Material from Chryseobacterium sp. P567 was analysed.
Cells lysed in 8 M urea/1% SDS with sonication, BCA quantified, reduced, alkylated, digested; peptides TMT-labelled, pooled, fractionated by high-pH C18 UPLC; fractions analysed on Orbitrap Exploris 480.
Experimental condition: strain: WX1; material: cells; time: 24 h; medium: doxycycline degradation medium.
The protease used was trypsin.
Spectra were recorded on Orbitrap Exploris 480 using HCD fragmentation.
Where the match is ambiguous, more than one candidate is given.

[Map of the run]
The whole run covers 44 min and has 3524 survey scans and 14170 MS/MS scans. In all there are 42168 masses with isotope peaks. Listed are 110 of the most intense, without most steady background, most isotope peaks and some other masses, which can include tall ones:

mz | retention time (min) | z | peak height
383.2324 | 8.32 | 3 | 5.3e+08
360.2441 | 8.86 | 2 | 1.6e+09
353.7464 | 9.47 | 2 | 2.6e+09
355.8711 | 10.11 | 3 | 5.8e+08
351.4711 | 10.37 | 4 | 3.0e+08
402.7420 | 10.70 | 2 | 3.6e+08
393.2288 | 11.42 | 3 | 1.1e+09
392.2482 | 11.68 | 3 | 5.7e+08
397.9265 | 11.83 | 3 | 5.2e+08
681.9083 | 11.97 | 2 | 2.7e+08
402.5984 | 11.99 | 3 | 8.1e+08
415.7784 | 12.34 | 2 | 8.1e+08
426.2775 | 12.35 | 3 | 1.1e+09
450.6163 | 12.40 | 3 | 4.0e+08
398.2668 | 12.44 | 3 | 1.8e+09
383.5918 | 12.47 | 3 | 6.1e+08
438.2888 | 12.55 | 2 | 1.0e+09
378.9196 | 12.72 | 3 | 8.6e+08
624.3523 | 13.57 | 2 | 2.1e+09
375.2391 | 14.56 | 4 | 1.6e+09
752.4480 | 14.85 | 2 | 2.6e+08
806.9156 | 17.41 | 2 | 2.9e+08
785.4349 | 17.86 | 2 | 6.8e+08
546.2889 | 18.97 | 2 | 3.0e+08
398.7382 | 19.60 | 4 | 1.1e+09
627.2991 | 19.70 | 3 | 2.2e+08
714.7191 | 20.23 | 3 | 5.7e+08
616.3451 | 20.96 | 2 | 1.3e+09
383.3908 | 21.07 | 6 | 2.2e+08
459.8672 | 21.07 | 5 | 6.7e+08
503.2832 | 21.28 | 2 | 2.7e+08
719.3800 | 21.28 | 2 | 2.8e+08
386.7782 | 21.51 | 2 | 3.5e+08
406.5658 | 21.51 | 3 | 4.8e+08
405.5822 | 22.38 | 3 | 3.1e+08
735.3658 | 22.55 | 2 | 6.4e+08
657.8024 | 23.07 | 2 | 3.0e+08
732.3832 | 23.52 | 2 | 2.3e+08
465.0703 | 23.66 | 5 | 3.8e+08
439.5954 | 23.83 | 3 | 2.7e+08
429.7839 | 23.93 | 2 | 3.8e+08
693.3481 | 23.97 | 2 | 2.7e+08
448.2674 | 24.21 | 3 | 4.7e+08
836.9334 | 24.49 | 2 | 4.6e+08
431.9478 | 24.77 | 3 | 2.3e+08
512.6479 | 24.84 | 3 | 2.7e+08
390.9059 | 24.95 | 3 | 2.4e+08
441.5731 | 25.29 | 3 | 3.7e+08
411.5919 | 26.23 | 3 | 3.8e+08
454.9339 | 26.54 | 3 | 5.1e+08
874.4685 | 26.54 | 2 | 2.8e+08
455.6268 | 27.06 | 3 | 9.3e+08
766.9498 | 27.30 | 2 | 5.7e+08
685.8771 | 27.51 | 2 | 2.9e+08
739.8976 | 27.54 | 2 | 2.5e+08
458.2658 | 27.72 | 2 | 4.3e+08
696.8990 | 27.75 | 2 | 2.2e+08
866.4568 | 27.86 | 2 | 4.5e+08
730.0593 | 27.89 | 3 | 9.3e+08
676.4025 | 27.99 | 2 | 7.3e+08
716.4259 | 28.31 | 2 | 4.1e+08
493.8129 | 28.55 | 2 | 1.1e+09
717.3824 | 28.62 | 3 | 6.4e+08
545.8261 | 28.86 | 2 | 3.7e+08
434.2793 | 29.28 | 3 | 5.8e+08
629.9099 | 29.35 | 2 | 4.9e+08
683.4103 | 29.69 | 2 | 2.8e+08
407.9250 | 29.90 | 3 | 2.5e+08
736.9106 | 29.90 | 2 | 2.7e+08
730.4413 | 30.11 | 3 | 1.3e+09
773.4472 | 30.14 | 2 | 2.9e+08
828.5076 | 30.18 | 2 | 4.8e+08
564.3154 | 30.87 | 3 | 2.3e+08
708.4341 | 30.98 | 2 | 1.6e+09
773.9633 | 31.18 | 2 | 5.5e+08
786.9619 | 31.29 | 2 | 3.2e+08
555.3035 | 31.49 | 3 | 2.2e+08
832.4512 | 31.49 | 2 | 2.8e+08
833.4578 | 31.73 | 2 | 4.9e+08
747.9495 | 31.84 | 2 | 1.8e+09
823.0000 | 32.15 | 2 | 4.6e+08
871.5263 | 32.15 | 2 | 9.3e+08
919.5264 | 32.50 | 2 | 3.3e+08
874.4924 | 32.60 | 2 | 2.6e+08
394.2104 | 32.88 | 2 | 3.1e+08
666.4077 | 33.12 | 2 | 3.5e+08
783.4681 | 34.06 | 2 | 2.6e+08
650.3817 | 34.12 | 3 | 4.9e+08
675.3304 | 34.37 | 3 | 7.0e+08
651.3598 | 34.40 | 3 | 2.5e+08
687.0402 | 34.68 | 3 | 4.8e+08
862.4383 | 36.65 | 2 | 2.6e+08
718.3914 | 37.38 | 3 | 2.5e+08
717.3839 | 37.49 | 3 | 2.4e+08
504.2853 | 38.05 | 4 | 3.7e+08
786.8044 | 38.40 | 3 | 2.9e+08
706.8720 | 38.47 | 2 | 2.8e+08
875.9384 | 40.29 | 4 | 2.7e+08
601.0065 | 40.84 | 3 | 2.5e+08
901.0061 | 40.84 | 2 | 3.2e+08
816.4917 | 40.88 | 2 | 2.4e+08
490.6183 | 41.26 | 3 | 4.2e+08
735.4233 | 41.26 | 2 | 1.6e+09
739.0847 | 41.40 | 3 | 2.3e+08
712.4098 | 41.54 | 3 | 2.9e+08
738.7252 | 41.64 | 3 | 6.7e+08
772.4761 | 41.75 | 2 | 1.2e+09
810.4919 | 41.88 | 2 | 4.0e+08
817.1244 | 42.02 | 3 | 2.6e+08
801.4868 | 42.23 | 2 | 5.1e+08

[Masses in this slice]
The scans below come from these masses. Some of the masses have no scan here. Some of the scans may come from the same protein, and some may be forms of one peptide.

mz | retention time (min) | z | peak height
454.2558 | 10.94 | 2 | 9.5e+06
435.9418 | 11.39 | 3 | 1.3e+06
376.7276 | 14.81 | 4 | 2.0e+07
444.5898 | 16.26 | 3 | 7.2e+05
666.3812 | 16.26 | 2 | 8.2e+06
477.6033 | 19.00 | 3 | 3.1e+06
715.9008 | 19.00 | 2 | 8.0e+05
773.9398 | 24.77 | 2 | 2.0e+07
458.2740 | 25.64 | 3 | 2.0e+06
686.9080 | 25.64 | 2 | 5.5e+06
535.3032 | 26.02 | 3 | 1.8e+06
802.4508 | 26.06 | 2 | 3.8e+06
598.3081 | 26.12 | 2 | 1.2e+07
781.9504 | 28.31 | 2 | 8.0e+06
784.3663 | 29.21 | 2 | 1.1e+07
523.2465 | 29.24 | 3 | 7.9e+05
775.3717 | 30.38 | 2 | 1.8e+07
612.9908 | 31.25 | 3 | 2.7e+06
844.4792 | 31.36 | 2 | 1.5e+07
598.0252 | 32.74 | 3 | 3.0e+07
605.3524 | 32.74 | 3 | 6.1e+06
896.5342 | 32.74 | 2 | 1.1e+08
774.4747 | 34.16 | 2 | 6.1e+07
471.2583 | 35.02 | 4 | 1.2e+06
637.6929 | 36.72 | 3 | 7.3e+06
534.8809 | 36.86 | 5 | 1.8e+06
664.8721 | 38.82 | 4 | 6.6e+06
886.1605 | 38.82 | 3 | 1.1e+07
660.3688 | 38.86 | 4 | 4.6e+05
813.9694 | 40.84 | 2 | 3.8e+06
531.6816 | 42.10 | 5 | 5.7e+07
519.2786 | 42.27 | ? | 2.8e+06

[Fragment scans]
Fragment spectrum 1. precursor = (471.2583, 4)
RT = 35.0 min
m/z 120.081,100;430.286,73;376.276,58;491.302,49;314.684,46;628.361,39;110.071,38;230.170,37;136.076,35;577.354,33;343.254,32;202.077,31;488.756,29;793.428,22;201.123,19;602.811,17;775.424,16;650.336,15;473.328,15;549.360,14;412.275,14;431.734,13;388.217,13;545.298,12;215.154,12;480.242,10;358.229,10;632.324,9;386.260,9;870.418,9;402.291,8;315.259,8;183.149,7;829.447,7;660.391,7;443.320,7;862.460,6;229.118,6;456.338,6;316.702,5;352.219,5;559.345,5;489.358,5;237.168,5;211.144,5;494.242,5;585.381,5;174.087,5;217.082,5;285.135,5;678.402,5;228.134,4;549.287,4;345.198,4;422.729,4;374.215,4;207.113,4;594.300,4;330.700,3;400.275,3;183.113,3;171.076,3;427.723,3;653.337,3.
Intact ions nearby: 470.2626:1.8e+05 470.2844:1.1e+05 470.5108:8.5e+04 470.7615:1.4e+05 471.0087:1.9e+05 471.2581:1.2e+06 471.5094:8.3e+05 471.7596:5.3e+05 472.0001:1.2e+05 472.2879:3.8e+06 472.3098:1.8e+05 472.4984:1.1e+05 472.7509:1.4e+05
Fragment ions: 120.081 -> imm. F; 430.286 -> b2; 376.276 -> y1; 491.302 -> y2; 314.684 -> y3(2+); 628.361 -> y3; 110.071 -> imm. H; 230.170 -> tag ion; 577.354 -> b3; 343.254 -> b1; 488.756 -> y6(2+); 793.428 -> b5; 201.123 -> int(DI-28); 602.811 -> y8(2+); 775.424 -> y4; 549.360 -> a3; 412.275 -> b2-18; 431.734 -> y5(2+); 388.217 -> y4(2+); 545.298 -> y7(2+); 480.242 -> y6-17(2+); 402.291 -> a2; 315.259 -> a1; 660.391 -> b4-18; 862.460 -> y5; 229.118 -> int(DI); 559.345 -> b3-18; 217.082 -> int(TD); 285.135 -> int(FH); 678.402 -> b4; 228.134 -> int(IN); 422.729 -> y5-18(2+); 594.300 -> y8-17(2+); 653.337 -> y9(2+)
Peptide: (tmt)-LSFTDINSFHDK(tmt) [99%]
Source protein: Insulinase family protein (EU348_21315, A0A411DTD9, Chryseobacterium indologenes)

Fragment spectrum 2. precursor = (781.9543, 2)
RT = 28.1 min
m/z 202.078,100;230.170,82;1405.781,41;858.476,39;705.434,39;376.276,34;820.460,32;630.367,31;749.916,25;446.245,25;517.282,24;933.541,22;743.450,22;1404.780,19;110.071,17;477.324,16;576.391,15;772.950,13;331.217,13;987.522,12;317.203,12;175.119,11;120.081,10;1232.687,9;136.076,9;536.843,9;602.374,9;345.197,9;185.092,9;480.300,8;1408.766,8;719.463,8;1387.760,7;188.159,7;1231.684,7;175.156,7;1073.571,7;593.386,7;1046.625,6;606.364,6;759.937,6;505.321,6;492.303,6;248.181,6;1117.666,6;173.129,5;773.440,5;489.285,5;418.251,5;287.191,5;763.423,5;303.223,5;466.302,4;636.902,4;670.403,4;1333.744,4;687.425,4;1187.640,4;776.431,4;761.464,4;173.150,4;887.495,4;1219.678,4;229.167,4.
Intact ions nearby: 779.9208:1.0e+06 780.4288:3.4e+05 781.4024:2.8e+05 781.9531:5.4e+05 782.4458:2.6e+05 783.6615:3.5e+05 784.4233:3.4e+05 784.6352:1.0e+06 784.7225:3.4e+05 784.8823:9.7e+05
Fragment ions: 230.170 -> tag ion; 858.476 -> b6; 705.434 -> y4; 376.276 -> y1; 820.460 -> y5; 630.367 -> b4; 446.245 -> b2; 517.282 -> b3; 933.541 -> y6; 743.450 -> b5; 477.324 -> y2; 576.391 -> y3; 772.950 -> prec-18(2+); 987.522 -> b7; 317.203 -> b1; 602.374 -> a4; 1046.625 -> y7; 1117.666 -> y8; 773.440 -> prec-17(2+); 489.285 -> a3; 418.251 -> a2; 687.425 -> y4-18; 1187.640 -> b9
Peptide: (tmt)-SEAILN(deam)EVTK(tmt) [99%]
Source protein: non-specific protein-tyrosine kinase (EU348_16755, A0A411DQV5, Chryseobacterium indologenes)

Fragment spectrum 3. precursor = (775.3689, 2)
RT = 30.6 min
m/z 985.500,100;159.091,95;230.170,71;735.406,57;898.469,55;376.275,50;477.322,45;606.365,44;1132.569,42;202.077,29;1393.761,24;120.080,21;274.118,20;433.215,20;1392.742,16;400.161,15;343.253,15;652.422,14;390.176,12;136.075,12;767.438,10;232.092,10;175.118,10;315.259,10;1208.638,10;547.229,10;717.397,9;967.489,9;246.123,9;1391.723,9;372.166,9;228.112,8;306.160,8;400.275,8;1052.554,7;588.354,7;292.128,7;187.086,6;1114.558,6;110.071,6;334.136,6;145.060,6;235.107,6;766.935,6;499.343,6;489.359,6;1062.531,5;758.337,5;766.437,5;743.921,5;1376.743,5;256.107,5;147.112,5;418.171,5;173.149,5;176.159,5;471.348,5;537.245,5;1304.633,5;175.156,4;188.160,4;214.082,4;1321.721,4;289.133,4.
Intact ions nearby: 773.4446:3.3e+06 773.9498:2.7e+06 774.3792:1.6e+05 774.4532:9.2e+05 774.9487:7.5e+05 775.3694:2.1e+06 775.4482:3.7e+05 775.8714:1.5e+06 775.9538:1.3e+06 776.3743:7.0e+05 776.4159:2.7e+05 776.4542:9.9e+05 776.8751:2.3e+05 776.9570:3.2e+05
Fragment ions: 985.500 -> y6; 159.091 -> imm. W; 230.170 -> tag ion; 735.406 -> y4; 898.469 -> y5; 376.275 -> y1; 477.322 -> y2; 606.365 -> y3; 1132.569 -> y7; 120.080 -> imm. F; 274.118 -> int(SW); 400.161 -> b4-18; 390.176 -> a4; 136.075 -> imm. Y; 232.092 -> b3; 547.229 -> b5-18; 717.397 -> y4-18; 967.489 -> y6-18; 246.123 -> int(SW-28); 588.354 -> y3-18; 1114.558 -> y7-18; 145.060 -> b2; 235.107 -> int(FS); 256.107 -> int(SW-18); 418.171 -> b4; 214.082 -> b3-18
Peptide: SGSWFSYEETK(tmt) [99%]
Source protein: Protein RecA (recA, A0A411DKG0, Chryseobacterium indologenes)

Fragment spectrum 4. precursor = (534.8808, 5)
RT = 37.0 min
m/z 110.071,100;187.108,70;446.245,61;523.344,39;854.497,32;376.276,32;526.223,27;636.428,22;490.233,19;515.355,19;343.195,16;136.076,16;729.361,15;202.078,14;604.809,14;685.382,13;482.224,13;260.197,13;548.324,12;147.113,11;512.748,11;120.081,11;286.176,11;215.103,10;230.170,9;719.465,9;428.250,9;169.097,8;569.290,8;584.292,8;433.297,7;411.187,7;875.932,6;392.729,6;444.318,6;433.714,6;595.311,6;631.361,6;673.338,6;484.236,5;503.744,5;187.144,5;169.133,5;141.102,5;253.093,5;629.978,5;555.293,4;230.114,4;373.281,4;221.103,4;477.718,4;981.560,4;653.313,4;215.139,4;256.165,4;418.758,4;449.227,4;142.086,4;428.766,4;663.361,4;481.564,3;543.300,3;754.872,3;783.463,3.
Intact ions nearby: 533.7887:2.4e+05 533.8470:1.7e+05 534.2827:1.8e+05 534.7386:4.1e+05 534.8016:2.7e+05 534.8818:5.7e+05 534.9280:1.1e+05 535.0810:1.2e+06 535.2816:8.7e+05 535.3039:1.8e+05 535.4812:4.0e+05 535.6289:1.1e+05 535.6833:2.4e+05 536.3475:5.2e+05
Fragment ions: 110.071 -> imm. H; 446.245 -> b2; 523.344 -> y2; 376.276 -> y1; 636.428 -> y3; 343.195 -> int(TGLA); 136.076 -> imm. Y; 729.361 -> b5; 604.809 -> b10(2+); 512.748 -> b8(2+); 120.081 -> imm. F; 230.170 -> tag ion; 719.465 -> y4-64; 169.097 -> int(PA); 569.290 -> b9(2+); 584.292 -> b14(3+); 875.932 -> b14(2+); 433.714 -> b6(2+); 631.361 -> y8-64(2+); 673.338 -> b11(2+); 484.236 -> b7(2+); 503.744 -> b8-18(2+); 141.102 -> int(PA-28); 253.093 -> int(DH); 629.978 -> b15(3+); 449.227 -> b11(3+); 663.361 -> y8(2+); 543.300 -> b3; 754.872 -> b12(2+); 783.463 -> y4
Peptide: (tmt)-TDPADHTGLAHYLEHM(ox)LFK(tmt) [99%]
Source protein: Insulinase family protein (EU348_21315, A0A411DTD9, Chryseobacterium indologenes)

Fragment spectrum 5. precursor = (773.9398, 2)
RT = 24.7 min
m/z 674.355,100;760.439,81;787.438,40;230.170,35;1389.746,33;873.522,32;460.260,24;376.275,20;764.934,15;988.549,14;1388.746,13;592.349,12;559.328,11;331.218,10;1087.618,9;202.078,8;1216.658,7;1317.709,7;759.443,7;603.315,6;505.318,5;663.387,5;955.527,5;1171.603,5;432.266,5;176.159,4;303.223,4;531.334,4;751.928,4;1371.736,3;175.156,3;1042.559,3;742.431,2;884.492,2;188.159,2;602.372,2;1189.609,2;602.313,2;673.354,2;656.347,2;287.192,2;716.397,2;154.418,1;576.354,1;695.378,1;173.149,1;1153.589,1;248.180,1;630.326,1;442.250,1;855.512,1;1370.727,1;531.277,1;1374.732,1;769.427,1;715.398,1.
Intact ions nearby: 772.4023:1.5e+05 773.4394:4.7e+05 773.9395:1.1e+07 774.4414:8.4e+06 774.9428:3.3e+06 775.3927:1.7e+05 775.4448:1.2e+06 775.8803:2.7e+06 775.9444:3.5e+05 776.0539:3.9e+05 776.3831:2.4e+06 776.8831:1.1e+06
Fragment ions: 674.355 -> b4; 760.439 -> y5; 787.438 -> b5; 230.170 -> tag ion; 873.522 -> y6; 460.260 -> b2; 376.275 -> y1; 764.934 -> prec-18(2+); 988.549 -> y7; 592.349 -> y3; 559.328 -> b3; 331.218 -> b1; 1087.618 -> y8; 1216.658 -> y9; 759.443 -> a5; 505.318 -> y2; 663.387 -> y4; 955.527 -> b7; 1171.603 -> b9; 432.266 -> a2; 303.223 -> a1; 531.334 -> a3; 1042.559 -> b8; 742.431 -> y5-18; 884.492 -> b6; 656.347 -> b4-18; 1153.589 -> b9-18; 442.250 -> b2-18; 855.512 -> y6-18; 769.427 -> b5-18
Peptide: (tmt)-TEVDIPASEK(tmt) [99%]
Source protein: GSCFA domain-containing protein (EG352_20845, A0AAD1DWY1, Chryseobacterium indologenes)

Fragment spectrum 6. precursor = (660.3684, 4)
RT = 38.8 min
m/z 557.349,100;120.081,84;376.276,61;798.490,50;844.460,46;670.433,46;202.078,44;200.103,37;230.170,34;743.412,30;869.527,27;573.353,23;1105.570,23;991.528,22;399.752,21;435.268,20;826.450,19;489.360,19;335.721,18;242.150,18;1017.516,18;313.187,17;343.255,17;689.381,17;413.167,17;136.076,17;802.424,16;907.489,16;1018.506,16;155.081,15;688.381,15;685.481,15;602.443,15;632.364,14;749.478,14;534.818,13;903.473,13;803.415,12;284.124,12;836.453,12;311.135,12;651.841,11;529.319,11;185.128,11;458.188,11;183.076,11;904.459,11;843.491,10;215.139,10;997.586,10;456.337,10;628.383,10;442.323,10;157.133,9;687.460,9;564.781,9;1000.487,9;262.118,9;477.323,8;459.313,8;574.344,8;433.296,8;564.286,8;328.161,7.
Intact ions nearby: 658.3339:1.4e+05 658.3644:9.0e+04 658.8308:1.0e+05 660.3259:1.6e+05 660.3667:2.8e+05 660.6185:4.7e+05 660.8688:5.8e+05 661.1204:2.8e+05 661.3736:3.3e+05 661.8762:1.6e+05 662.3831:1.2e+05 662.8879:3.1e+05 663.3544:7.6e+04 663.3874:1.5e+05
Fragment ions: 557.349 -> b3; 376.276 -> y1; 798.490 -> b5; 670.433 -> b4; 230.170 -> tag ion; 869.527 -> b6; 573.353 -> y3; 1017.516 -> y7; 313.187 -> int(LQA); 343.255 -> b1; 802.424 -> y5; 688.381 -> y4; 903.473 -> y6; 997.586 -> b7; 442.323 -> b2; 564.781 -> y8-17(2+); 1000.487 -> y7-17; 459.313 -> y2; 564.286 -> y8-18(2+); 328.161 -> int(QAQ)
Peptide: (tmt)-IVDLQAQAQLALQNTNDNT(-h2o)K(tmt) [65%]; (tmt)-IVDLQAQAQLALQNTND(-h2o)NTK(tmt) [20%]
Positional isomers that this scan does not fully resolve.
Source protein: non-specific protein-tyrosine kinase (EU348_16755, A0A411DQV5, Chryseobacterium indologenes)

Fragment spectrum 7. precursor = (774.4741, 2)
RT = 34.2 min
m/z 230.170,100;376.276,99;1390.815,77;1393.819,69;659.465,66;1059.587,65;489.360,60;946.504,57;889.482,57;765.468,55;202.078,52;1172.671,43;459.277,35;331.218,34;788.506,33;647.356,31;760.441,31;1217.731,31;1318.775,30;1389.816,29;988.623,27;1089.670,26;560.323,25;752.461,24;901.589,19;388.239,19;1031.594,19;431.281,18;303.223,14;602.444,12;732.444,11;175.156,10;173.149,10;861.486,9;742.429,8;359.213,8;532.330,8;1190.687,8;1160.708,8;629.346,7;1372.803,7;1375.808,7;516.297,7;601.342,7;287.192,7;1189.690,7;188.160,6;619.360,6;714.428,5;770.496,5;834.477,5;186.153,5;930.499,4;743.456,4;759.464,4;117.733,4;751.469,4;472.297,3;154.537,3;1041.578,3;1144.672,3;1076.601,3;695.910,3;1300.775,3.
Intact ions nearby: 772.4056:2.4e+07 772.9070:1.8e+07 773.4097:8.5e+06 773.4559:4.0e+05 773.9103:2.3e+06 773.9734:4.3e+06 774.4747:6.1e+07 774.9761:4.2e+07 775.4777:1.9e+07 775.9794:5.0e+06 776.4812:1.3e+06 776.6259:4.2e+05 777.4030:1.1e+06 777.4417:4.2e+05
Fragment ions: 230.170 -> tag ion; 376.276 -> y1; 659.465 -> y4; 1059.587 -> b9; 489.360 -> y2; 946.504 -> b8; 889.482 -> b7; 765.468 -> prec-18(2+); 1172.671 -> b10; 459.277 -> b3; 331.218 -> b1; 788.506 -> y5; 647.356 -> b5; 760.441 -> b6; 1217.731 -> y10; 988.623 -> y7; 1089.670 -> y8; 560.323 -> b4; 901.589 -> y6; 388.239 -> b2; 1031.594 -> a9; 431.281 -> a3; 303.223 -> a1; 602.444 -> y3; 732.444 -> a6; 861.486 -> a7; 742.429 -> b6-18; 532.330 -> a4; 1160.708 -> y9; 629.346 -> b5-18; 619.360 -> a5; 770.496 -> y5-18; 1041.578 -> b9-18; 1144.672 -> a10
Peptide: (tmt)-TGATSLEGIIK(tmt) [99%]
Source protein: Uncharacterized protein (EU348_12900, A0A411DNS8, Chryseobacterium indologenes)

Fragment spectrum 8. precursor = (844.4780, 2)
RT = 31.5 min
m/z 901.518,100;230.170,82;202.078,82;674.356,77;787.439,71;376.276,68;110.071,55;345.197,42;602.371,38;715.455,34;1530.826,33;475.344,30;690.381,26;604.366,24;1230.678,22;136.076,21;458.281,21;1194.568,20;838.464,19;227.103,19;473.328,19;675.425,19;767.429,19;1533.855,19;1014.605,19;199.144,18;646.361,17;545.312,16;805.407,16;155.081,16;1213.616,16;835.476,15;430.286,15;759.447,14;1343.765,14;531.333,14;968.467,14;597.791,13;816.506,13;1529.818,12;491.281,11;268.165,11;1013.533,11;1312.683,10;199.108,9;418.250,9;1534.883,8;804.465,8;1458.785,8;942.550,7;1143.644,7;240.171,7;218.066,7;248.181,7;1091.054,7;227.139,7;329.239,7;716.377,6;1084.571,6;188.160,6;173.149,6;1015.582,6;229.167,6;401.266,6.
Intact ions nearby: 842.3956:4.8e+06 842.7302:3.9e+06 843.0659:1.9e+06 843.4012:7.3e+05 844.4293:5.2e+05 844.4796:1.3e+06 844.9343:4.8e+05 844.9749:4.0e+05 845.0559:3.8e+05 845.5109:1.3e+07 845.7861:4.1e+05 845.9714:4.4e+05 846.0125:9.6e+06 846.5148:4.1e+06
Fragment ions: 901.518 -> y6; 230.170 -> tag ion; 674.356 -> b4; 787.439 -> b5; 376.276 -> y1; 345.197 -> b1; 475.344 -> y2; 1230.678 -> y9; 458.281 -> b2; 227.103 -> int(PE); 675.425 -> y4; 1014.605 -> y7; 646.361 -> a4; 545.312 -> b3; 1213.616 -> b9; 835.476 -> prec-18(2+); 430.286 -> a2; 759.447 -> a5; 1343.765 -> y10; 1013.533 -> b7; 1312.683 -> b10; 199.108 -> int(PE-28); 804.465 -> y5; 1143.644 -> y8; 1084.571 -> b8
Peptide: (tmt)-DISELPEAEVK(tmt) [99%]
Source protein: inorganic diphosphatase (EU348_21660, A0A411DTH3, Chryseobacterium indologenes)

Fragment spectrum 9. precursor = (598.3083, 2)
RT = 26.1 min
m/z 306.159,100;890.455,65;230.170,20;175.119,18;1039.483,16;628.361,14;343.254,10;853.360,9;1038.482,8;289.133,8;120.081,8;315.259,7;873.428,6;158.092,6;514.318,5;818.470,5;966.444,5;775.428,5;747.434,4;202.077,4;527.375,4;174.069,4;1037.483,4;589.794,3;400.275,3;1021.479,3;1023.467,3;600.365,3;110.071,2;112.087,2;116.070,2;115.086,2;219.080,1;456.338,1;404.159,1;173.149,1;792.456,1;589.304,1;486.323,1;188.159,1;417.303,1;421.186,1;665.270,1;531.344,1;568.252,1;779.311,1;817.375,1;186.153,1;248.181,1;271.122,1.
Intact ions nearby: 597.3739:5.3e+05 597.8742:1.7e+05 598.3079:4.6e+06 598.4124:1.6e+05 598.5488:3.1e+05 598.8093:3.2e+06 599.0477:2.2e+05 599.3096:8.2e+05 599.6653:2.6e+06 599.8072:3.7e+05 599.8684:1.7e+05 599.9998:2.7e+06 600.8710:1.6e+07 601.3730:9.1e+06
Fragment ions: 306.159 -> y2; 890.455 -> b6; 230.170 -> tag ion; 175.119 -> y1; 628.361 -> b4; 343.254 -> b1; 853.360 -> y7; 289.133 -> y2-17; 120.081 -> imm. F; 315.259 -> a1; 873.428 -> b6-17; 158.092 -> y1-17; 514.318 -> b3; 775.428 -> b5; 747.434 -> a5; 589.794 -> prec-17(2+); 400.275 -> b2; 600.365 -> a4; 112.087 -> imm. R-17; 404.159 -> y3-17; 589.304 -> prec-18(2+); 486.323 -> a3; 421.186 -> y3; 665.270 -> y5-17; 568.252 -> y4; 779.311 -> y6-17
Peptide: (tmt)-LGNNFDMR [99%]
Source protein: Insulinase family protein (EU348_21315, A0A411DTD9, Chryseobacterium indologenes)

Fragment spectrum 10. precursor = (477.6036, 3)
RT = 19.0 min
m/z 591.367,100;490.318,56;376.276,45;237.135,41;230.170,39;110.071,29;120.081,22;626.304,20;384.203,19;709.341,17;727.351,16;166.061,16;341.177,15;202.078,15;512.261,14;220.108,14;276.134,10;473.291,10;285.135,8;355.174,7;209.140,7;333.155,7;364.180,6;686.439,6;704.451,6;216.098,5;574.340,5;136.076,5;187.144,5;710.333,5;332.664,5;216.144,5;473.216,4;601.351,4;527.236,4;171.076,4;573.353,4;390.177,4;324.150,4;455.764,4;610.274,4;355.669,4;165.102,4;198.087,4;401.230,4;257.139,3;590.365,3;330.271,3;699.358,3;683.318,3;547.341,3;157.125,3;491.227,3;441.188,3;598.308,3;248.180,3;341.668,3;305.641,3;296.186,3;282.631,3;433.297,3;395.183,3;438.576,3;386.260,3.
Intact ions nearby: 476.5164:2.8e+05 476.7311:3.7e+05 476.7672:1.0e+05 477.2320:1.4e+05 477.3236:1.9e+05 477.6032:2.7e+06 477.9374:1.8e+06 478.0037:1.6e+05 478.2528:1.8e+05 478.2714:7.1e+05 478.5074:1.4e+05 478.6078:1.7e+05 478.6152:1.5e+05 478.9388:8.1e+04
Fragment ions: 591.367 -> y3; 490.318 -> y2; 376.276 -> y1; 237.135 -> b2; 230.170 -> tag ion; 110.071 -> imm. H; 120.081 -> imm. F; 626.304 -> b5; 384.203 -> b3; 709.341 -> b6-18; 727.351 -> b6; 512.261 -> b4; 276.134 -> int(FQ); 473.291 -> y2-17; 285.135 -> int(HF); 355.174 -> b6-18(2+); 209.140 -> a2; 364.180 -> b6(2+); 686.439 -> y4-18; 704.451 -> y4; 216.098 -> int(NT); 574.340 -> y3-17; 527.236 -> int(HFQN); 573.353 -> y3-18; 390.177 -> int(FQN); 355.669 -> b6-17(2+); 198.087 -> int(NT-18); 257.139 -> int(HF-28); 699.358 -> a6; 491.227 -> int(FQNT); 598.308 -> a5; 296.186 -> y3(2+)
Peptide: VHFQNTLTNK(tmt) [99%]
Source protein: Porin (EU348_17220, A0A411DR30, Chryseobacterium indologenes)

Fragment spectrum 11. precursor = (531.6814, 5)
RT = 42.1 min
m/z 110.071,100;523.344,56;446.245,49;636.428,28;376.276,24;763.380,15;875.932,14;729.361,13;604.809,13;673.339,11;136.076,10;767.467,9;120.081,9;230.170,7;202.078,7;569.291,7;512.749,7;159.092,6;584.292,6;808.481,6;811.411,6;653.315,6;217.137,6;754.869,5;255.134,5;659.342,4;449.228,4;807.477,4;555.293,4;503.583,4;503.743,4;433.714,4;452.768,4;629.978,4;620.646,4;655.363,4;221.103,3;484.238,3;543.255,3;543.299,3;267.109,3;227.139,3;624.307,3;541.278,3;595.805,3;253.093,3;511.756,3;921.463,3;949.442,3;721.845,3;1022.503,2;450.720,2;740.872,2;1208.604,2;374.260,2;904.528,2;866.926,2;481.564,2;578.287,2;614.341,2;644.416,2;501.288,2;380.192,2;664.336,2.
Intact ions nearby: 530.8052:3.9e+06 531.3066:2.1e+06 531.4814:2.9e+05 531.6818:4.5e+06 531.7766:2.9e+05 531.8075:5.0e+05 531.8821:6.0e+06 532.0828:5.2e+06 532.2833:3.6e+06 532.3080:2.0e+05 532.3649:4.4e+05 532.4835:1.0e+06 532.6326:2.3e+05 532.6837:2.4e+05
Relative to scan 4, the neutral mass is about 16.00 Da lighter. Shared peaks include that scan's b11(3+), b12(2+), b14(2+), b14(3+), b15(3+), y1, y2 and y3. Shifted by that mass, divided by the ion's charge: scan 4's y4 to 767.467, y8(2+) to 655.363.
Fragment ions: 110.071 -> imm. H; 523.344 -> y2; 446.245 -> b2; 636.428 -> y3; 376.276 -> y1; 875.932 -> b14(2+); 729.361 -> b5; 604.809 -> b10(2+); 673.339 -> b11(2+); 136.076 -> imm. Y; 767.467 -> y4; 120.081 -> imm. F; 230.170 -> tag ion; 569.291 -> b9(2+); 512.749 -> b8(2+); 584.292 -> b14(3+); 811.411 -> b13(2+); 754.869 -> b12(2+); 449.228 -> b11(3+); 503.583 -> b12(3+); 503.743 -> b8-18(2+); 433.714 -> b6(2+); 452.768 -> y5(2+); 629.978 -> b15(3+); 655.363 -> y8(2+); 484.238 -> b7(2+); 543.255 -> int(HYLE); 543.299 -> b3; 267.109 -> int(EH); 541.278 -> b13(3+); 595.805 -> b10-18(2+); 253.093 -> int(DH); 1208.604 -> b10; 904.528 -> y5; 866.926 -> b14-18(2+); 614.341 -> b4; 380.192 -> int(LEH); 664.336 -> b11-18(2+)
Peptide: (tmt)-TDPADHTGLAHYLEHMLFK(tmt) [99%]
Source protein: Insulinase family protein (EU348_21315, A0A411DTD9, Chryseobacterium indologenes)

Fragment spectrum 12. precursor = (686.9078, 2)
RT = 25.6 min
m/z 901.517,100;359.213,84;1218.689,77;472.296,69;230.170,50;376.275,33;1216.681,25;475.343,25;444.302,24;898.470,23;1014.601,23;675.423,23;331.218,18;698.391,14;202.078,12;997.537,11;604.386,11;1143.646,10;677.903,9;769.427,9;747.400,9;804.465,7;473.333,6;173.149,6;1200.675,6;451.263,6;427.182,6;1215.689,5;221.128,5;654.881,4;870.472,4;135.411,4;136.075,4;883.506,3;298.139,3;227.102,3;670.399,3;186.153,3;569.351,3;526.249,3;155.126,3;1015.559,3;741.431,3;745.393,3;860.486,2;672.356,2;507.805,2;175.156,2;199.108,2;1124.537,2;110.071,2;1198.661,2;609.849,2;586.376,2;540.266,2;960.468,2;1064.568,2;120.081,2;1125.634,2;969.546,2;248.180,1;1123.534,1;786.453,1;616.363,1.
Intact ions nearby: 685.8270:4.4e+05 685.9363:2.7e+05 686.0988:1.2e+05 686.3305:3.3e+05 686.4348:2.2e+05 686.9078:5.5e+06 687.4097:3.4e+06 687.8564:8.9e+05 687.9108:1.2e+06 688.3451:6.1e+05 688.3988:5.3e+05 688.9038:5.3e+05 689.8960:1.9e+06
Relative to scan 8, the neutral mass is about 315.14 Da lighter. The peaks in common include that scan's y1, y2, y4, y5, y6 and y7. Moved by the same mass: scan 8's b4 to 359.213 (b1 here), b5 to 472.296 (b2 here), b7 to 698.391 (b4 here), b8 to 769.427 (b5 here), b9 to 898.470 (b6 here).
Fragment ions: 901.517 -> y6; 359.213 -> b1; 472.296 -> b2; 230.170 -> tag ion; 376.275 -> y1; 475.343 -> y2; 444.302 -> a2; 898.470 -> b6; 1014.601 -> y7; 675.423 -> y4; 331.218 -> a1; 698.391 -> b4; 997.537 -> b7; 604.386 -> y3; 677.903 -> prec-18(2+); 769.427 -> b5; 804.465 -> y5; 451.263 -> y6(2+); 427.182 -> int(PEAE); 870.472 -> a6; 883.506 -> y6-18; 298.139 -> int(PEA); 227.102 -> int(PE); 670.399 -> a4; 569.351 -> b3; 526.249 -> int(PEAEV); 741.431 -> a5; 507.805 -> y7(2+); 199.108 -> int(PE-28); 586.376 -> y3-18; 969.546 -> a7; 786.453 -> y5-18
Peptide: (tmt)-ELPEAEVK(tmt) [99%]
Source protein: inorganic diphosphatase (EU348_21660, A0A411DTH3, Chryseobacterium indologenes)

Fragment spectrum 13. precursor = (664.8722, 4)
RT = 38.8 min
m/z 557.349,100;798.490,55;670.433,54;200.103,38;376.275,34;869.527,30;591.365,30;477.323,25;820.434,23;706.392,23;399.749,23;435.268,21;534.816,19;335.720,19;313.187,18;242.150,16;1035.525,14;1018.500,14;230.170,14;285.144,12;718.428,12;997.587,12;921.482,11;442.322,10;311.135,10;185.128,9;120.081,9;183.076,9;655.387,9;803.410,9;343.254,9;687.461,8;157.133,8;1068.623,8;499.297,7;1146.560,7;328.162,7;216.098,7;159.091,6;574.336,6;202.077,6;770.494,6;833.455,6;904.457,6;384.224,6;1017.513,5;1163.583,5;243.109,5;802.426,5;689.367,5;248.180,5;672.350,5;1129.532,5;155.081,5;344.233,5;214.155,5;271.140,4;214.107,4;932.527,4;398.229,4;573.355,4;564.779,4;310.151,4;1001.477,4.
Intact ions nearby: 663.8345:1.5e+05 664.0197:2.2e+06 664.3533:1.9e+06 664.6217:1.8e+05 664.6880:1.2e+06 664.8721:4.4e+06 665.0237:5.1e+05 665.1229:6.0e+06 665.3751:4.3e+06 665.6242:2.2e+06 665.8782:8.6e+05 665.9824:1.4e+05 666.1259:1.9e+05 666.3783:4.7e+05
Fragment ions: 557.349 -> b3; 798.490 -> b5; 670.433 -> b4; 200.103 -> int(QA); 376.275 -> y1; 869.527 -> b6; 591.365 -> y3; 477.323 -> y2; 820.434 -> y5; 706.392 -> y4; 313.187 -> int(LQA); 242.150 -> int(LQ); 1035.525 -> y7; 1018.500 -> y7-17; 230.170 -> tag ion; 997.587 -> b7; 921.482 -> y6; 442.322 -> b2; 185.128 -> int(LA); 803.410 -> y5-17; 343.254 -> b1; 157.133 -> int(LA-28); 1068.623 -> b8; 1146.560 -> y8-17; 328.162 -> int(QAQ); 216.098 -> int(NT); 574.336 -> y3-17; 770.494 -> a5; 904.457 -> y6-17; 384.224 -> int(AQLA); 1017.513 -> y7-18; 1163.583 -> y8; 243.109 -> int(QN); 802.426 -> y5-18; 689.367 -> y4-17; 214.155 -> int(LQ-28); 271.140 -> int(AQA); 573.355 -> y3-18
Peptide: (tmt)-IVDLQAQAQLALQNTNDNTK(tmt) [99%]
Source protein: non-specific protein-tyrosine kinase (EU348_16755, A0A411DQV5, Chryseobacterium indologenes)

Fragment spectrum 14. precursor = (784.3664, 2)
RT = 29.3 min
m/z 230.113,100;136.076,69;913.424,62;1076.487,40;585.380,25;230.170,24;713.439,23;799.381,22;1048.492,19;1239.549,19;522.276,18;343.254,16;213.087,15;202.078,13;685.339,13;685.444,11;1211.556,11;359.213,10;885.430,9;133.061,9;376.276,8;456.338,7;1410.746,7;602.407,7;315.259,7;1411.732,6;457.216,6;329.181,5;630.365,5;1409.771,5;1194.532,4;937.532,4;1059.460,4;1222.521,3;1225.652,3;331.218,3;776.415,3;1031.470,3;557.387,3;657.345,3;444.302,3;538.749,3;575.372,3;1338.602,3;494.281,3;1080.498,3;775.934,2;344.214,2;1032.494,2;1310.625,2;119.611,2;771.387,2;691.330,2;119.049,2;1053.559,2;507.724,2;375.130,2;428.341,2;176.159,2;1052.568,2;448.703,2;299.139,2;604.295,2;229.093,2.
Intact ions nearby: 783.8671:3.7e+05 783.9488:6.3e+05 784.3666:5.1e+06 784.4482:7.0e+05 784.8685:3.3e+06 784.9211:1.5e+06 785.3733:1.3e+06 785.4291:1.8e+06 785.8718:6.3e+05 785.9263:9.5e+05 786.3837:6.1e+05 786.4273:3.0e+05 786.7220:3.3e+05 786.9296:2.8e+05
Fragment ions: 230.113 -> y2; 136.076 -> imm. Y; 913.424 -> b5; 1076.487 -> b6; 230.170 -> tag ion; 799.381 -> b4; 1048.492 -> a6; 1239.549 -> b7; 522.276 -> b2; 213.087 -> y2-17; 685.339 -> b3; 1211.556 -> a7; 359.213 -> b1; 885.430 -> a5; 133.061 -> y1; 329.181 -> y3; 1059.460 -> b6-17; 1222.521 -> b7-17; 331.218 -> a1; 657.345 -> a3; 494.281 -> a2; 771.387 -> a4; 229.093 -> int(NN)
Peptide: (tmt)-EYYNNYYVPN [99%]
Source protein: Insulinase family protein (EU348_21315, A0A411DTD9, Chryseobacterium indologenes)

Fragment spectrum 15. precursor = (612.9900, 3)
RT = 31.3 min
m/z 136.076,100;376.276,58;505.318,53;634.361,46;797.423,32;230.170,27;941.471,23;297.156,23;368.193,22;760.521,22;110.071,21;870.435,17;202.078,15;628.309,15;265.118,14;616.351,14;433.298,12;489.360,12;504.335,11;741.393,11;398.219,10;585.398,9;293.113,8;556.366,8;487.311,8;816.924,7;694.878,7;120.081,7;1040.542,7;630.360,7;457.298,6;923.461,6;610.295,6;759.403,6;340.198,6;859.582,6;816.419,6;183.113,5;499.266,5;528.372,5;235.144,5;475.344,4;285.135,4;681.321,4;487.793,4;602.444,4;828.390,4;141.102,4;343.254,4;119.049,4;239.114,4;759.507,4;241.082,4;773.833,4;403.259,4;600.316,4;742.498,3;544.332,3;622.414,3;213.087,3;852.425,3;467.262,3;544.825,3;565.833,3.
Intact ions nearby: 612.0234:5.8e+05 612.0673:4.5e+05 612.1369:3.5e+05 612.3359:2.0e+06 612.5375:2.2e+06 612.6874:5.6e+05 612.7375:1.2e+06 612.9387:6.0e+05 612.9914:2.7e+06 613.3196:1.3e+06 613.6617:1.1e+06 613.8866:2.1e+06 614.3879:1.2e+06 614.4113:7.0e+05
Fragment ions: 136.076 -> imm. Y; 376.276 -> y1; 505.318 -> y2; 634.361 -> y3; 797.423 -> y4; 230.170 -> tag ion; 941.471 -> b8; 110.071 -> imm. H; 870.435 -> b7; 628.309 -> b5; 265.118 -> int(YE-28); 616.351 -> y3-18; 741.393 -> b6; 398.219 -> b3; 293.113 -> int(YE); 487.311 -> y2-18; 120.081 -> imm. F; 1040.542 -> b9; 923.461 -> b8-18; 610.295 -> b5-18; 499.266 -> b4; 285.135 -> int(FH); 239.114 -> int(HT); 600.316 -> a5; 852.425 -> b7-18
Peptide: LFHTELEAVYEEK(tmt) [99%]
Source protein: Insulinase family protein (EU348_21315, A0A411DTD9, Chryseobacterium indologenes)

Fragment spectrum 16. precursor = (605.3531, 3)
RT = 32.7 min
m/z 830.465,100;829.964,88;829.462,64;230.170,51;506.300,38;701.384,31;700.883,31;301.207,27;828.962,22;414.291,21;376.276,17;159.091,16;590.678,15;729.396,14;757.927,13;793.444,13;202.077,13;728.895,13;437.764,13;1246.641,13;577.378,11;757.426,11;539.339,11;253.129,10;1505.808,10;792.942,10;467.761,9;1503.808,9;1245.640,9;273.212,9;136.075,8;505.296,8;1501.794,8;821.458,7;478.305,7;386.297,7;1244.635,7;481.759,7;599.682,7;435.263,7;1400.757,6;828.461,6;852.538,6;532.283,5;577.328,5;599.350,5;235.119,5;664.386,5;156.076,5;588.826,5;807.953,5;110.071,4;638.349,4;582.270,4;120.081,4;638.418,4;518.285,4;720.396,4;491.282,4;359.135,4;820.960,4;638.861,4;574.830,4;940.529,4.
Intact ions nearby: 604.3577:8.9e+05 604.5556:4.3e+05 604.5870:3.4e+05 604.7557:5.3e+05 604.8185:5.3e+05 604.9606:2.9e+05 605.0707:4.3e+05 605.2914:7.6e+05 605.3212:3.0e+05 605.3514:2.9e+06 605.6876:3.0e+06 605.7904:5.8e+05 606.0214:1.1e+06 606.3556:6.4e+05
Fragment ions: 230.170 -> tag ion; 701.384 -> y10(2+) M+1; 700.883 -> y10(2+); 301.207 -> b1; 414.291 -> b2; 376.276 -> y1; 757.927 -> y11(2+) M+1; 757.426 -> y11(2+); 539.339 -> y2; 273.212 -> a1; 136.075 -> imm. Y; 386.297 -> a2; 599.682 -> prec-17(3+); 1400.757 -> y10; 852.538 -> y5; 599.350 -> prec-18(3+)
Peptide: (tmt)-ALPATQETLVYK(tmt) with a sodium ion in place of a proton (+21.982 Da); the site is not settled [90%]
Source protein: DUF2911 domain-containing protein (EU348_02765, A0A411DID1, Chryseobacterium indologenes)

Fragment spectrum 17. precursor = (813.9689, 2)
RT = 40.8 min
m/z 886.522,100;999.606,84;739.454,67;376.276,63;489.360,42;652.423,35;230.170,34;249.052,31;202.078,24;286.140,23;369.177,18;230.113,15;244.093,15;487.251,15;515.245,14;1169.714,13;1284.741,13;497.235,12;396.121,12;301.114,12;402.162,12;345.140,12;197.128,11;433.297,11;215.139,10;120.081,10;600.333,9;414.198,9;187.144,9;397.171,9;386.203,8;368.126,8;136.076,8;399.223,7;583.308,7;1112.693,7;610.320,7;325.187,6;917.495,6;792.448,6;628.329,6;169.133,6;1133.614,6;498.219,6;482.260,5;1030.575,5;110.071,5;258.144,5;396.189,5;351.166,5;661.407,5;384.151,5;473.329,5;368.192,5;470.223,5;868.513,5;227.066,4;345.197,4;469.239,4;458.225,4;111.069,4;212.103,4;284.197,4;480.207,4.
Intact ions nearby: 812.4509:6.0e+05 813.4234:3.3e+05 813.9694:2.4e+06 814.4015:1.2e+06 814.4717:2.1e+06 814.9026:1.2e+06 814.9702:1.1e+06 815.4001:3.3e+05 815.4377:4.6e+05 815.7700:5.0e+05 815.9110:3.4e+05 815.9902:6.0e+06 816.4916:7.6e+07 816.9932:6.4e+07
Fragment ions: 886.522 -> y5; 999.606 -> y6; 739.454 -> y4; 376.276 -> y1; 489.360 -> y2; 652.423 -> y3; 230.170 -> tag ion; 286.140 -> int(DGI); 230.113 -> int(TQ); 244.093 -> int(QD); 487.251 -> a5; 515.245 -> b5; 1169.714 -> y8; 1284.741 -> y9; 497.235 -> b5-18; 301.114 -> int(QDG); 402.162 -> int(TQDG); 345.140 -> int(TQD); 197.128 -> b2-18; 215.139 -> b2; 120.081 -> imm. F; 600.333 -> a6; 414.198 -> int(QDGI); 187.144 -> a2; 136.076 -> imm. Y; 399.223 -> int(DGII); 1112.693 -> y7; 610.320 -> b6-18; 325.187 -> b3-18; 628.329 -> b6; 498.219 -> b5-17; 868.513 -> y5-18; 458.225 -> b4; 212.103 -> int(TQ-18); 284.197 -> int(GII)
Peptide: ITQDGIIFSYLK(tmt) [99%]
Source protein: Insulinase family protein (EU348_21315, A0A411DTD9, Chryseobacterium indologenes)

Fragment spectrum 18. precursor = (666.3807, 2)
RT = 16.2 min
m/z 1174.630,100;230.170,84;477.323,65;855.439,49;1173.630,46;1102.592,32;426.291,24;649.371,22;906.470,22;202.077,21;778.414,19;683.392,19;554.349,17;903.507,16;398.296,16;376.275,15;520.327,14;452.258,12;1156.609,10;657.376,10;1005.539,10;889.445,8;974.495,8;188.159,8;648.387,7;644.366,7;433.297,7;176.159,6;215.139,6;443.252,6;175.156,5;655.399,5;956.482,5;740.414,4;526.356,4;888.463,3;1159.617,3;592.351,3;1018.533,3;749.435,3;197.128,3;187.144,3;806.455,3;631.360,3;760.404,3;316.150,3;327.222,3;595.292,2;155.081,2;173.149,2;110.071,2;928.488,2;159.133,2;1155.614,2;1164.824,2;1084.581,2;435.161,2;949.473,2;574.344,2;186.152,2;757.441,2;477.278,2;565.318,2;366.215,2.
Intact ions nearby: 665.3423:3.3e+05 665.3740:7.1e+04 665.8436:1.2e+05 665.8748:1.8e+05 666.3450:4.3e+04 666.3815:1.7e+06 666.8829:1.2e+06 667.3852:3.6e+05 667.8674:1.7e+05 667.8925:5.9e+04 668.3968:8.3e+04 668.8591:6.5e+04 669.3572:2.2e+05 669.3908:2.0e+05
Fragment ions: 230.170 -> tag ion; 477.323 -> y2; 855.439 -> b6; 426.291 -> b2; 649.371 -> y4; 906.470 -> y6; 778.414 -> y5; 683.392 -> b4; 554.349 -> b3; 398.296 -> a2; 376.275 -> y1; 657.376 -> prec-18(2+); 1005.539 -> y7; 889.445 -> y6-17; 655.399 -> a4; 956.482 -> b7; 740.414 -> b5; 526.356 -> a3; 888.463 -> y6-18; 592.351 -> y3; 631.360 -> y4-18; 760.404 -> y5-18; 327.222 -> b1; 928.488 -> a7; 574.344 -> y3-18
Peptide: (tmt)-PVQEGDTK(tmt) [99%]
Source protein: Amino acid transporter (AOB46_16280, A0A0N0ZWR3, Chryseobacterium indologenes)

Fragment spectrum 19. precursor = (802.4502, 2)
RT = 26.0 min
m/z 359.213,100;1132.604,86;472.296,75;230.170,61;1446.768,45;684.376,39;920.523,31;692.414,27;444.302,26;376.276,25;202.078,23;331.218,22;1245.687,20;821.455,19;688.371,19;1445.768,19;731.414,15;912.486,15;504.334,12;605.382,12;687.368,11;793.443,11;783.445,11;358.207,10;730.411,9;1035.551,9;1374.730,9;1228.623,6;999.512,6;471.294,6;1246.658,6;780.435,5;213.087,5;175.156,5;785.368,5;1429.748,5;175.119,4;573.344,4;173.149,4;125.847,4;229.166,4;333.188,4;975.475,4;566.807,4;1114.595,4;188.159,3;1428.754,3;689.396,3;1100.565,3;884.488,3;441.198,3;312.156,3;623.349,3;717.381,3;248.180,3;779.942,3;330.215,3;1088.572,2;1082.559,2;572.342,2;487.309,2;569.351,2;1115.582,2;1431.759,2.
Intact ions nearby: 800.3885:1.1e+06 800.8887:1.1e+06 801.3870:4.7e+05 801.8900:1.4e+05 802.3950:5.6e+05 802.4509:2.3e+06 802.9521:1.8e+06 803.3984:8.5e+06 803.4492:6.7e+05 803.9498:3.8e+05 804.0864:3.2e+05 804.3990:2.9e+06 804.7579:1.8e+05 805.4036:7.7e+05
Fragment ions: 359.213 -> b1; 1132.604 -> y8; 472.296 -> b2; 230.170 -> tag ion; 684.376 -> b4; 920.523 -> y6; 692.414 -> y4; 444.302 -> a2; 376.276 -> y1; 331.218 -> a1; 1245.687 -> y9; 821.455 -> y5; 912.486 -> b6; 504.334 -> y2; 605.382 -> y3; 793.443 -> prec-18(2+); 783.445 -> b5; 1035.551 -> y7; 1228.623 -> b9; 999.512 -> b7; 213.087 -> int(PD); 566.807 -> y8(2+); 1114.595 -> y8-18; 1100.565 -> b8; 884.488 -> a6; 441.198 -> int(PDVE); 312.156 -> int(PDV); 623.349 -> y9(2+); 1082.559 -> b8-18; 487.309 -> y2-17; 569.351 -> b3; 1115.582 -> y8-17
Peptide: (tmt)-ELPDVESTQK(tmt) [99%]
Source protein: ABC transporter permease (EU348_04145, A0A411DJ65, Chryseobacterium indologenes)

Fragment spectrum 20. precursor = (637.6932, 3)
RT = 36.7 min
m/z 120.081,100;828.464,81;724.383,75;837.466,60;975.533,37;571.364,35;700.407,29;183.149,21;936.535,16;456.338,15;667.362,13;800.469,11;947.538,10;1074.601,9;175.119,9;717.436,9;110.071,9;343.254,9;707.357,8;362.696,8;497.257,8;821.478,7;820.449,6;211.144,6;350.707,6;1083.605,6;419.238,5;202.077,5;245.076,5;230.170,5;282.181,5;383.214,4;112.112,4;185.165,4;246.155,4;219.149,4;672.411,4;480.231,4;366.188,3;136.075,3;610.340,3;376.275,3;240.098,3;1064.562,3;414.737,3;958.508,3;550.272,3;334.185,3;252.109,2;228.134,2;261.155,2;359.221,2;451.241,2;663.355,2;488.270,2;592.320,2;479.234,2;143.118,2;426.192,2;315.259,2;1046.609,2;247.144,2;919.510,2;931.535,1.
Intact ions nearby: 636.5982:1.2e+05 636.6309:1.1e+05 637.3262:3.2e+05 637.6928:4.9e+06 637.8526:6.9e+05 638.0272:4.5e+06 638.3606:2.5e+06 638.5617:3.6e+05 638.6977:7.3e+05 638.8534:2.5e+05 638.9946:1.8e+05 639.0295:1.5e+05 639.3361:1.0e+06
Fragment ions: 120.081 -> imm. F; 828.464 -> b5; 724.383 -> y7; 837.466 -> y8; 975.533 -> b6; 571.364 -> b3; 700.407 -> b4; 936.535 -> y9; 456.338 -> b2; 667.362 -> y6; 800.469 -> a5; 947.538 -> a6; 1074.601 -> b7; 175.119 -> y1; 110.071 -> imm. H; 343.254 -> b1; 707.357 -> y7-17; 362.696 -> y7(2+); 497.257 -> y4; 820.449 -> y8-17; 1083.605 -> y10; 419.238 -> y8(2+); 245.076 -> int(DE); 230.170 -> tag ion; 383.214 -> y3; 246.155 -> y2; 219.149 -> int(FV-28); 672.411 -> a4; 480.231 -> y4-17; 366.188 -> y3-17; 610.340 -> y5; 958.508 -> b6-17; 334.185 -> y6(2+); 252.109 -> int(NH); 228.134 -> int(IN); 315.259 -> a1; 1046.609 -> a7; 247.144 -> int(FV); 919.510 -> y9-17
Peptide: (tmt)-LIDEQFVIGGINHAR [99%]
Source protein: ABC transporter permease (EU348_04145, A0A411DJ65, Chryseobacterium indologenes)

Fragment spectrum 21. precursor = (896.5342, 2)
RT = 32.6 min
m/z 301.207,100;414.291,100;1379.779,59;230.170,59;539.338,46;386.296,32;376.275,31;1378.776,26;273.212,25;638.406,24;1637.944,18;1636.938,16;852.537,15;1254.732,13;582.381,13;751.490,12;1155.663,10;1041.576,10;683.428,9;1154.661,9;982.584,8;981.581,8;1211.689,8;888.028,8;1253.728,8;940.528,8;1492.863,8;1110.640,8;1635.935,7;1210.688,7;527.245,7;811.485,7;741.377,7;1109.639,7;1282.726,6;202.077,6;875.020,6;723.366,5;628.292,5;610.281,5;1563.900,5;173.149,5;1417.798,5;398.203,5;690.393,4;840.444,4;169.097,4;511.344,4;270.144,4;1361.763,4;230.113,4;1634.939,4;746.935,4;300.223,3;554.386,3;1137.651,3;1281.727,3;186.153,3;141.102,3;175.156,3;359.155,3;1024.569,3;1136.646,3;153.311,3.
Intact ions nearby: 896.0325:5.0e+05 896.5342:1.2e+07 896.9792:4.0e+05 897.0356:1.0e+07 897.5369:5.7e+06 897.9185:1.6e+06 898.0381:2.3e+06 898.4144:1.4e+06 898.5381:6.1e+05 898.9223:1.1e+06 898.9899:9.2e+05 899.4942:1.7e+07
Compared with scan 16, this peptide measures about 21.98 Da lighter. Recurring here: that scan's b1, b2, y1, y2 and y5. Shifted by that mass: that scan's y10 to 1378.776.
Fragment ions: 301.207 -> b1; 414.291 -> b2; 230.170 -> tag ion; 539.338 -> y2; 386.296 -> a2; 376.275 -> y1; 1378.776 -> y10; 273.212 -> a1; 638.406 -> y3; 852.537 -> y5; 582.381 -> b4; 751.490 -> y4; 1155.663 -> b9 M+1; 1041.576 -> b8; 683.428 -> b5; 1154.661 -> b9; 982.584 -> y6 M+1; 981.581 -> y6; 1211.689 -> y8 M+1; 888.028 -> prec-17(2+); 1253.728 -> b10; 940.528 -> b7; 1110.640 -> y7 M+1; 1210.688 -> y8; 527.245 -> int(PATQE); 811.485 -> b6; 1109.639 -> y7; 628.292 -> int(PATQET); 398.203 -> int(PATQ); 169.097 -> int(PA); 511.344 -> b3; 270.144 -> int(PAT); 230.113 -> int(TQ); 554.386 -> a4; 1137.651 -> b9-18 M+1; 1281.727 -> y9; 141.102 -> int(PA-28); 359.155 -> int(TQE); 1136.646 -> b9-18
Peptide: (tmt)-ALPATQETLVYK(tmt) [99%]
Source protein: DUF2911 domain-containing protein (EU348_02765, A0A411DID1, Chryseobacterium indologenes)

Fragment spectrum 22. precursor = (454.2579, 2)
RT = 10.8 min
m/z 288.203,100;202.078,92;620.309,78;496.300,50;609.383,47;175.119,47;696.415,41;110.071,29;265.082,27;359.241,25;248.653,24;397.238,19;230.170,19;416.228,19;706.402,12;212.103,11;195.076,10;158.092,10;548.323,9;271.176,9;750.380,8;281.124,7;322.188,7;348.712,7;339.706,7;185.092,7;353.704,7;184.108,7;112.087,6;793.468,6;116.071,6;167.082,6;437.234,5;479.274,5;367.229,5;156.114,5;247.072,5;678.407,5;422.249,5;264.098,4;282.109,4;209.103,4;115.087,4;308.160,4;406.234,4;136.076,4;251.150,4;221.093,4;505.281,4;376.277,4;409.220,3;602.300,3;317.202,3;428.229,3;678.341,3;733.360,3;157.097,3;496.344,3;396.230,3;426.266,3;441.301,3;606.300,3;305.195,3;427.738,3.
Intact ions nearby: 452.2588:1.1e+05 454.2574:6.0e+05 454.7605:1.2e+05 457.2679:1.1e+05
Fragment ions: 288.203 -> y2; 496.300 -> y4; 609.383 -> y5; 175.119 -> y1; 696.415 -> y6; 110.071 -> imm. H; 359.241 -> y3; 248.653 -> y4(2+); 397.238 -> y7(2+); 212.103 -> b2; 195.076 -> b2-17; 158.092 -> y1-17; 271.176 -> y2-17; 281.124 -> b3-18; 322.188 -> int(LHA); 348.712 -> y6(2+); 339.706 -> y6-18(2+); 185.092 -> int(PS); 184.108 -> a2; 112.087 -> imm. R-17; 793.468 -> y7; 167.082 -> int(PS-18); 479.274 -> y4-17; 678.407 -> y6-18; 282.109 -> b3-17; 209.103 -> int(HA); 251.150 -> int(LH); 409.220 -> int(SLHA); 602.300 -> b6-18; 157.097 -> int(PS-28); 305.195 -> y5(2+)
Peptide: NPSLHAIR [99%]
Source protein: Insulinase family protein (EU348_21315, A0A411DTD9, Chryseobacterium indologenes)

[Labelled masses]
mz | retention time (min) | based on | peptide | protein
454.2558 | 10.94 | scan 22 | NPSLHAIR | Insulinase family protein (A0A411DTD9)
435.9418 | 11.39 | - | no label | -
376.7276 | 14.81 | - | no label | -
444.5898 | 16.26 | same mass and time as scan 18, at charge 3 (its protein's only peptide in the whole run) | (tmt)-PVQEGDTK(tmt) | Amino acid transporter (A0A0N0ZWR3) (rests on one peptide)
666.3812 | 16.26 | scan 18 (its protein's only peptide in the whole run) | (tmt)-PVQEGDTK(tmt) | Amino acid transporter (A0A0N0ZWR3) (rests on one peptide)
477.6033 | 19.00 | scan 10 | VHFQNTLTNK(tmt) | Porin (A0A411DR30)
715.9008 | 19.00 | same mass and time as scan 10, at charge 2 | VHFQNTLTNK(tmt) | Porin (A0A411DR30)
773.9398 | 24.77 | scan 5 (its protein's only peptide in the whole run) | (tmt)-TEVDIPASEK(tmt) | GSCFA domain-containing protein (A0AAD1DWY1) (rests on one peptide)
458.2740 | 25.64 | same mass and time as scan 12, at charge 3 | (tmt)-ELPEAEVK(tmt) | inorganic diphosphatase (A0A411DTH3)
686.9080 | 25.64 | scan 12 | (tmt)-ELPEAEVK(tmt) | inorganic diphosphatase (A0A411DTH3)
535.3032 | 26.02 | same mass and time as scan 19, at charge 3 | (tmt)-ELPDVESTQK(tmt) | ABC transporter permease (A0A411DJ65)
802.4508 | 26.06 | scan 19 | (tmt)-ELPDVESTQK(tmt) | ABC transporter permease (A0A411DJ65)
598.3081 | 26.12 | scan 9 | (tmt)-LGNNFDMR | Insulinase family protein (A0A411DTD9)
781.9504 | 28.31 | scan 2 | (tmt)-SEAILN(deam)EVTK(tmt) | non-specific protein-tyrosine kinase (A0A411DQV5)
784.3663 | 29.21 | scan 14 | (tmt)-EYYNNYYVPN | Insulinase family protein (A0A411DTD9)
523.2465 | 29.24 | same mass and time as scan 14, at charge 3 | (tmt)-EYYNNYYVPN | Insulinase family protein (A0A411DTD9)
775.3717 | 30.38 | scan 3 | SGSWFSYEETK(tmt) | recA
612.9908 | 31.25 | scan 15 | LFHTELEAVYEEK(tmt) | Insulinase family protein (A0A411DTD9)
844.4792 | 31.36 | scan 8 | (tmt)-DISELPEAEVK(tmt) | inorganic diphosphatase (A0A411DTH3)
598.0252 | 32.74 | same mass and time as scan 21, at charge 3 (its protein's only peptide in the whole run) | (tmt)-ALPATQETLVYK(tmt) | DUF2911 domain-containing protein (A0A411DID1) (rests on one peptide)
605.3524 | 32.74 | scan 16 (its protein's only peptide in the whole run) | (tmt)-ALPATQETLVYK(tmt), carrying a sodium ion in place of a proton (+21.982 Da) at an undetermined site | DUF2911 domain-containing protein (A0A411DID1) (rests on one peptide)
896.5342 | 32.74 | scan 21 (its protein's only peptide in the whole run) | (tmt)-ALPATQETLVYK(tmt) | DUF2911 domain-containing protein (A0A411DID1) (rests on one peptide)
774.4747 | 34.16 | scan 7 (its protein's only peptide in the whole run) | (tmt)-TGATSLEGIIK(tmt) | Uncharacterized protein (A0A411DNS8) (rests on one peptide)
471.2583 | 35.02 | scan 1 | (tmt)-LSFTDINSFHDK(tmt) | Insulinase family protein (A0A411DTD9)
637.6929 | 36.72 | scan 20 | (tmt)-LIDEQFVIGGINHAR | ABC transporter permease (A0A411DJ65)
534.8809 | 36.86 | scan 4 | (tmt)-TDPADHTGLAHYLEHM(ox)LFK(tmt) | Insulinase family protein (A0A411DTD9)
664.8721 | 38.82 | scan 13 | (tmt)-IVDLQAQAQLALQNTNDNTK(tmt) | non-specific protein-tyrosine kinase (A0A411DQV5)
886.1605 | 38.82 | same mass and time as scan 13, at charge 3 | (tmt)-IVDLQAQAQLALQNTNDNTK(tmt) | non-specific protein-tyrosine kinase (A0A411DQV5)
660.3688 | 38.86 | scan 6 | (tmt)-IVDLQAQAQLALQNTNDNT(-h2o)K(tmt) (site uncertain) | non-specific protein-tyrosine kinase (A0A411DQV5)
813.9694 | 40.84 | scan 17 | ITQDGIIFSYLK(tmt) | Insulinase family protein (A0A411DTD9)
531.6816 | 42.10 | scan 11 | (tmt)-TDPADHTGLAHYLEHMLFK(tmt) | Insulinase family protein (A0A411DTD9)
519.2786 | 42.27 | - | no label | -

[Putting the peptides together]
- Scans 1, 4, 9, 11, 14, 15, 17 and 22: 7 peptides of Insulinase family protein (EU348_21315, A0A411DTD9, Chryseobacterium indologenes). These scans cover residues 83-101, 210-222, 261-278, 896-907, 911-918 and 928-939 of its 979 residues.
- Scans 2, 6 and 13: 2 peptides of non-specific protein-tyrosine kinase (EU348_16755, A0A411DQV5, Chryseobacterium indologenes). These scans cover residues 239-248 and 296-315 of its 781 residues.
- Scans 8 and 12: 2 peptides of inorganic diphosphatase (EU348_21660, A0A411DTH3, Chryseobacterium indologenes). These scans cover residues 146-156 of its 203 residues.
- Scans 19 and 20: 2 peptides of ABC transporter permease (EU348_04145, A0A411DJ65, Chryseobacterium indologenes). These scans cover residues 93-102 and 200-214 of its 409 residues.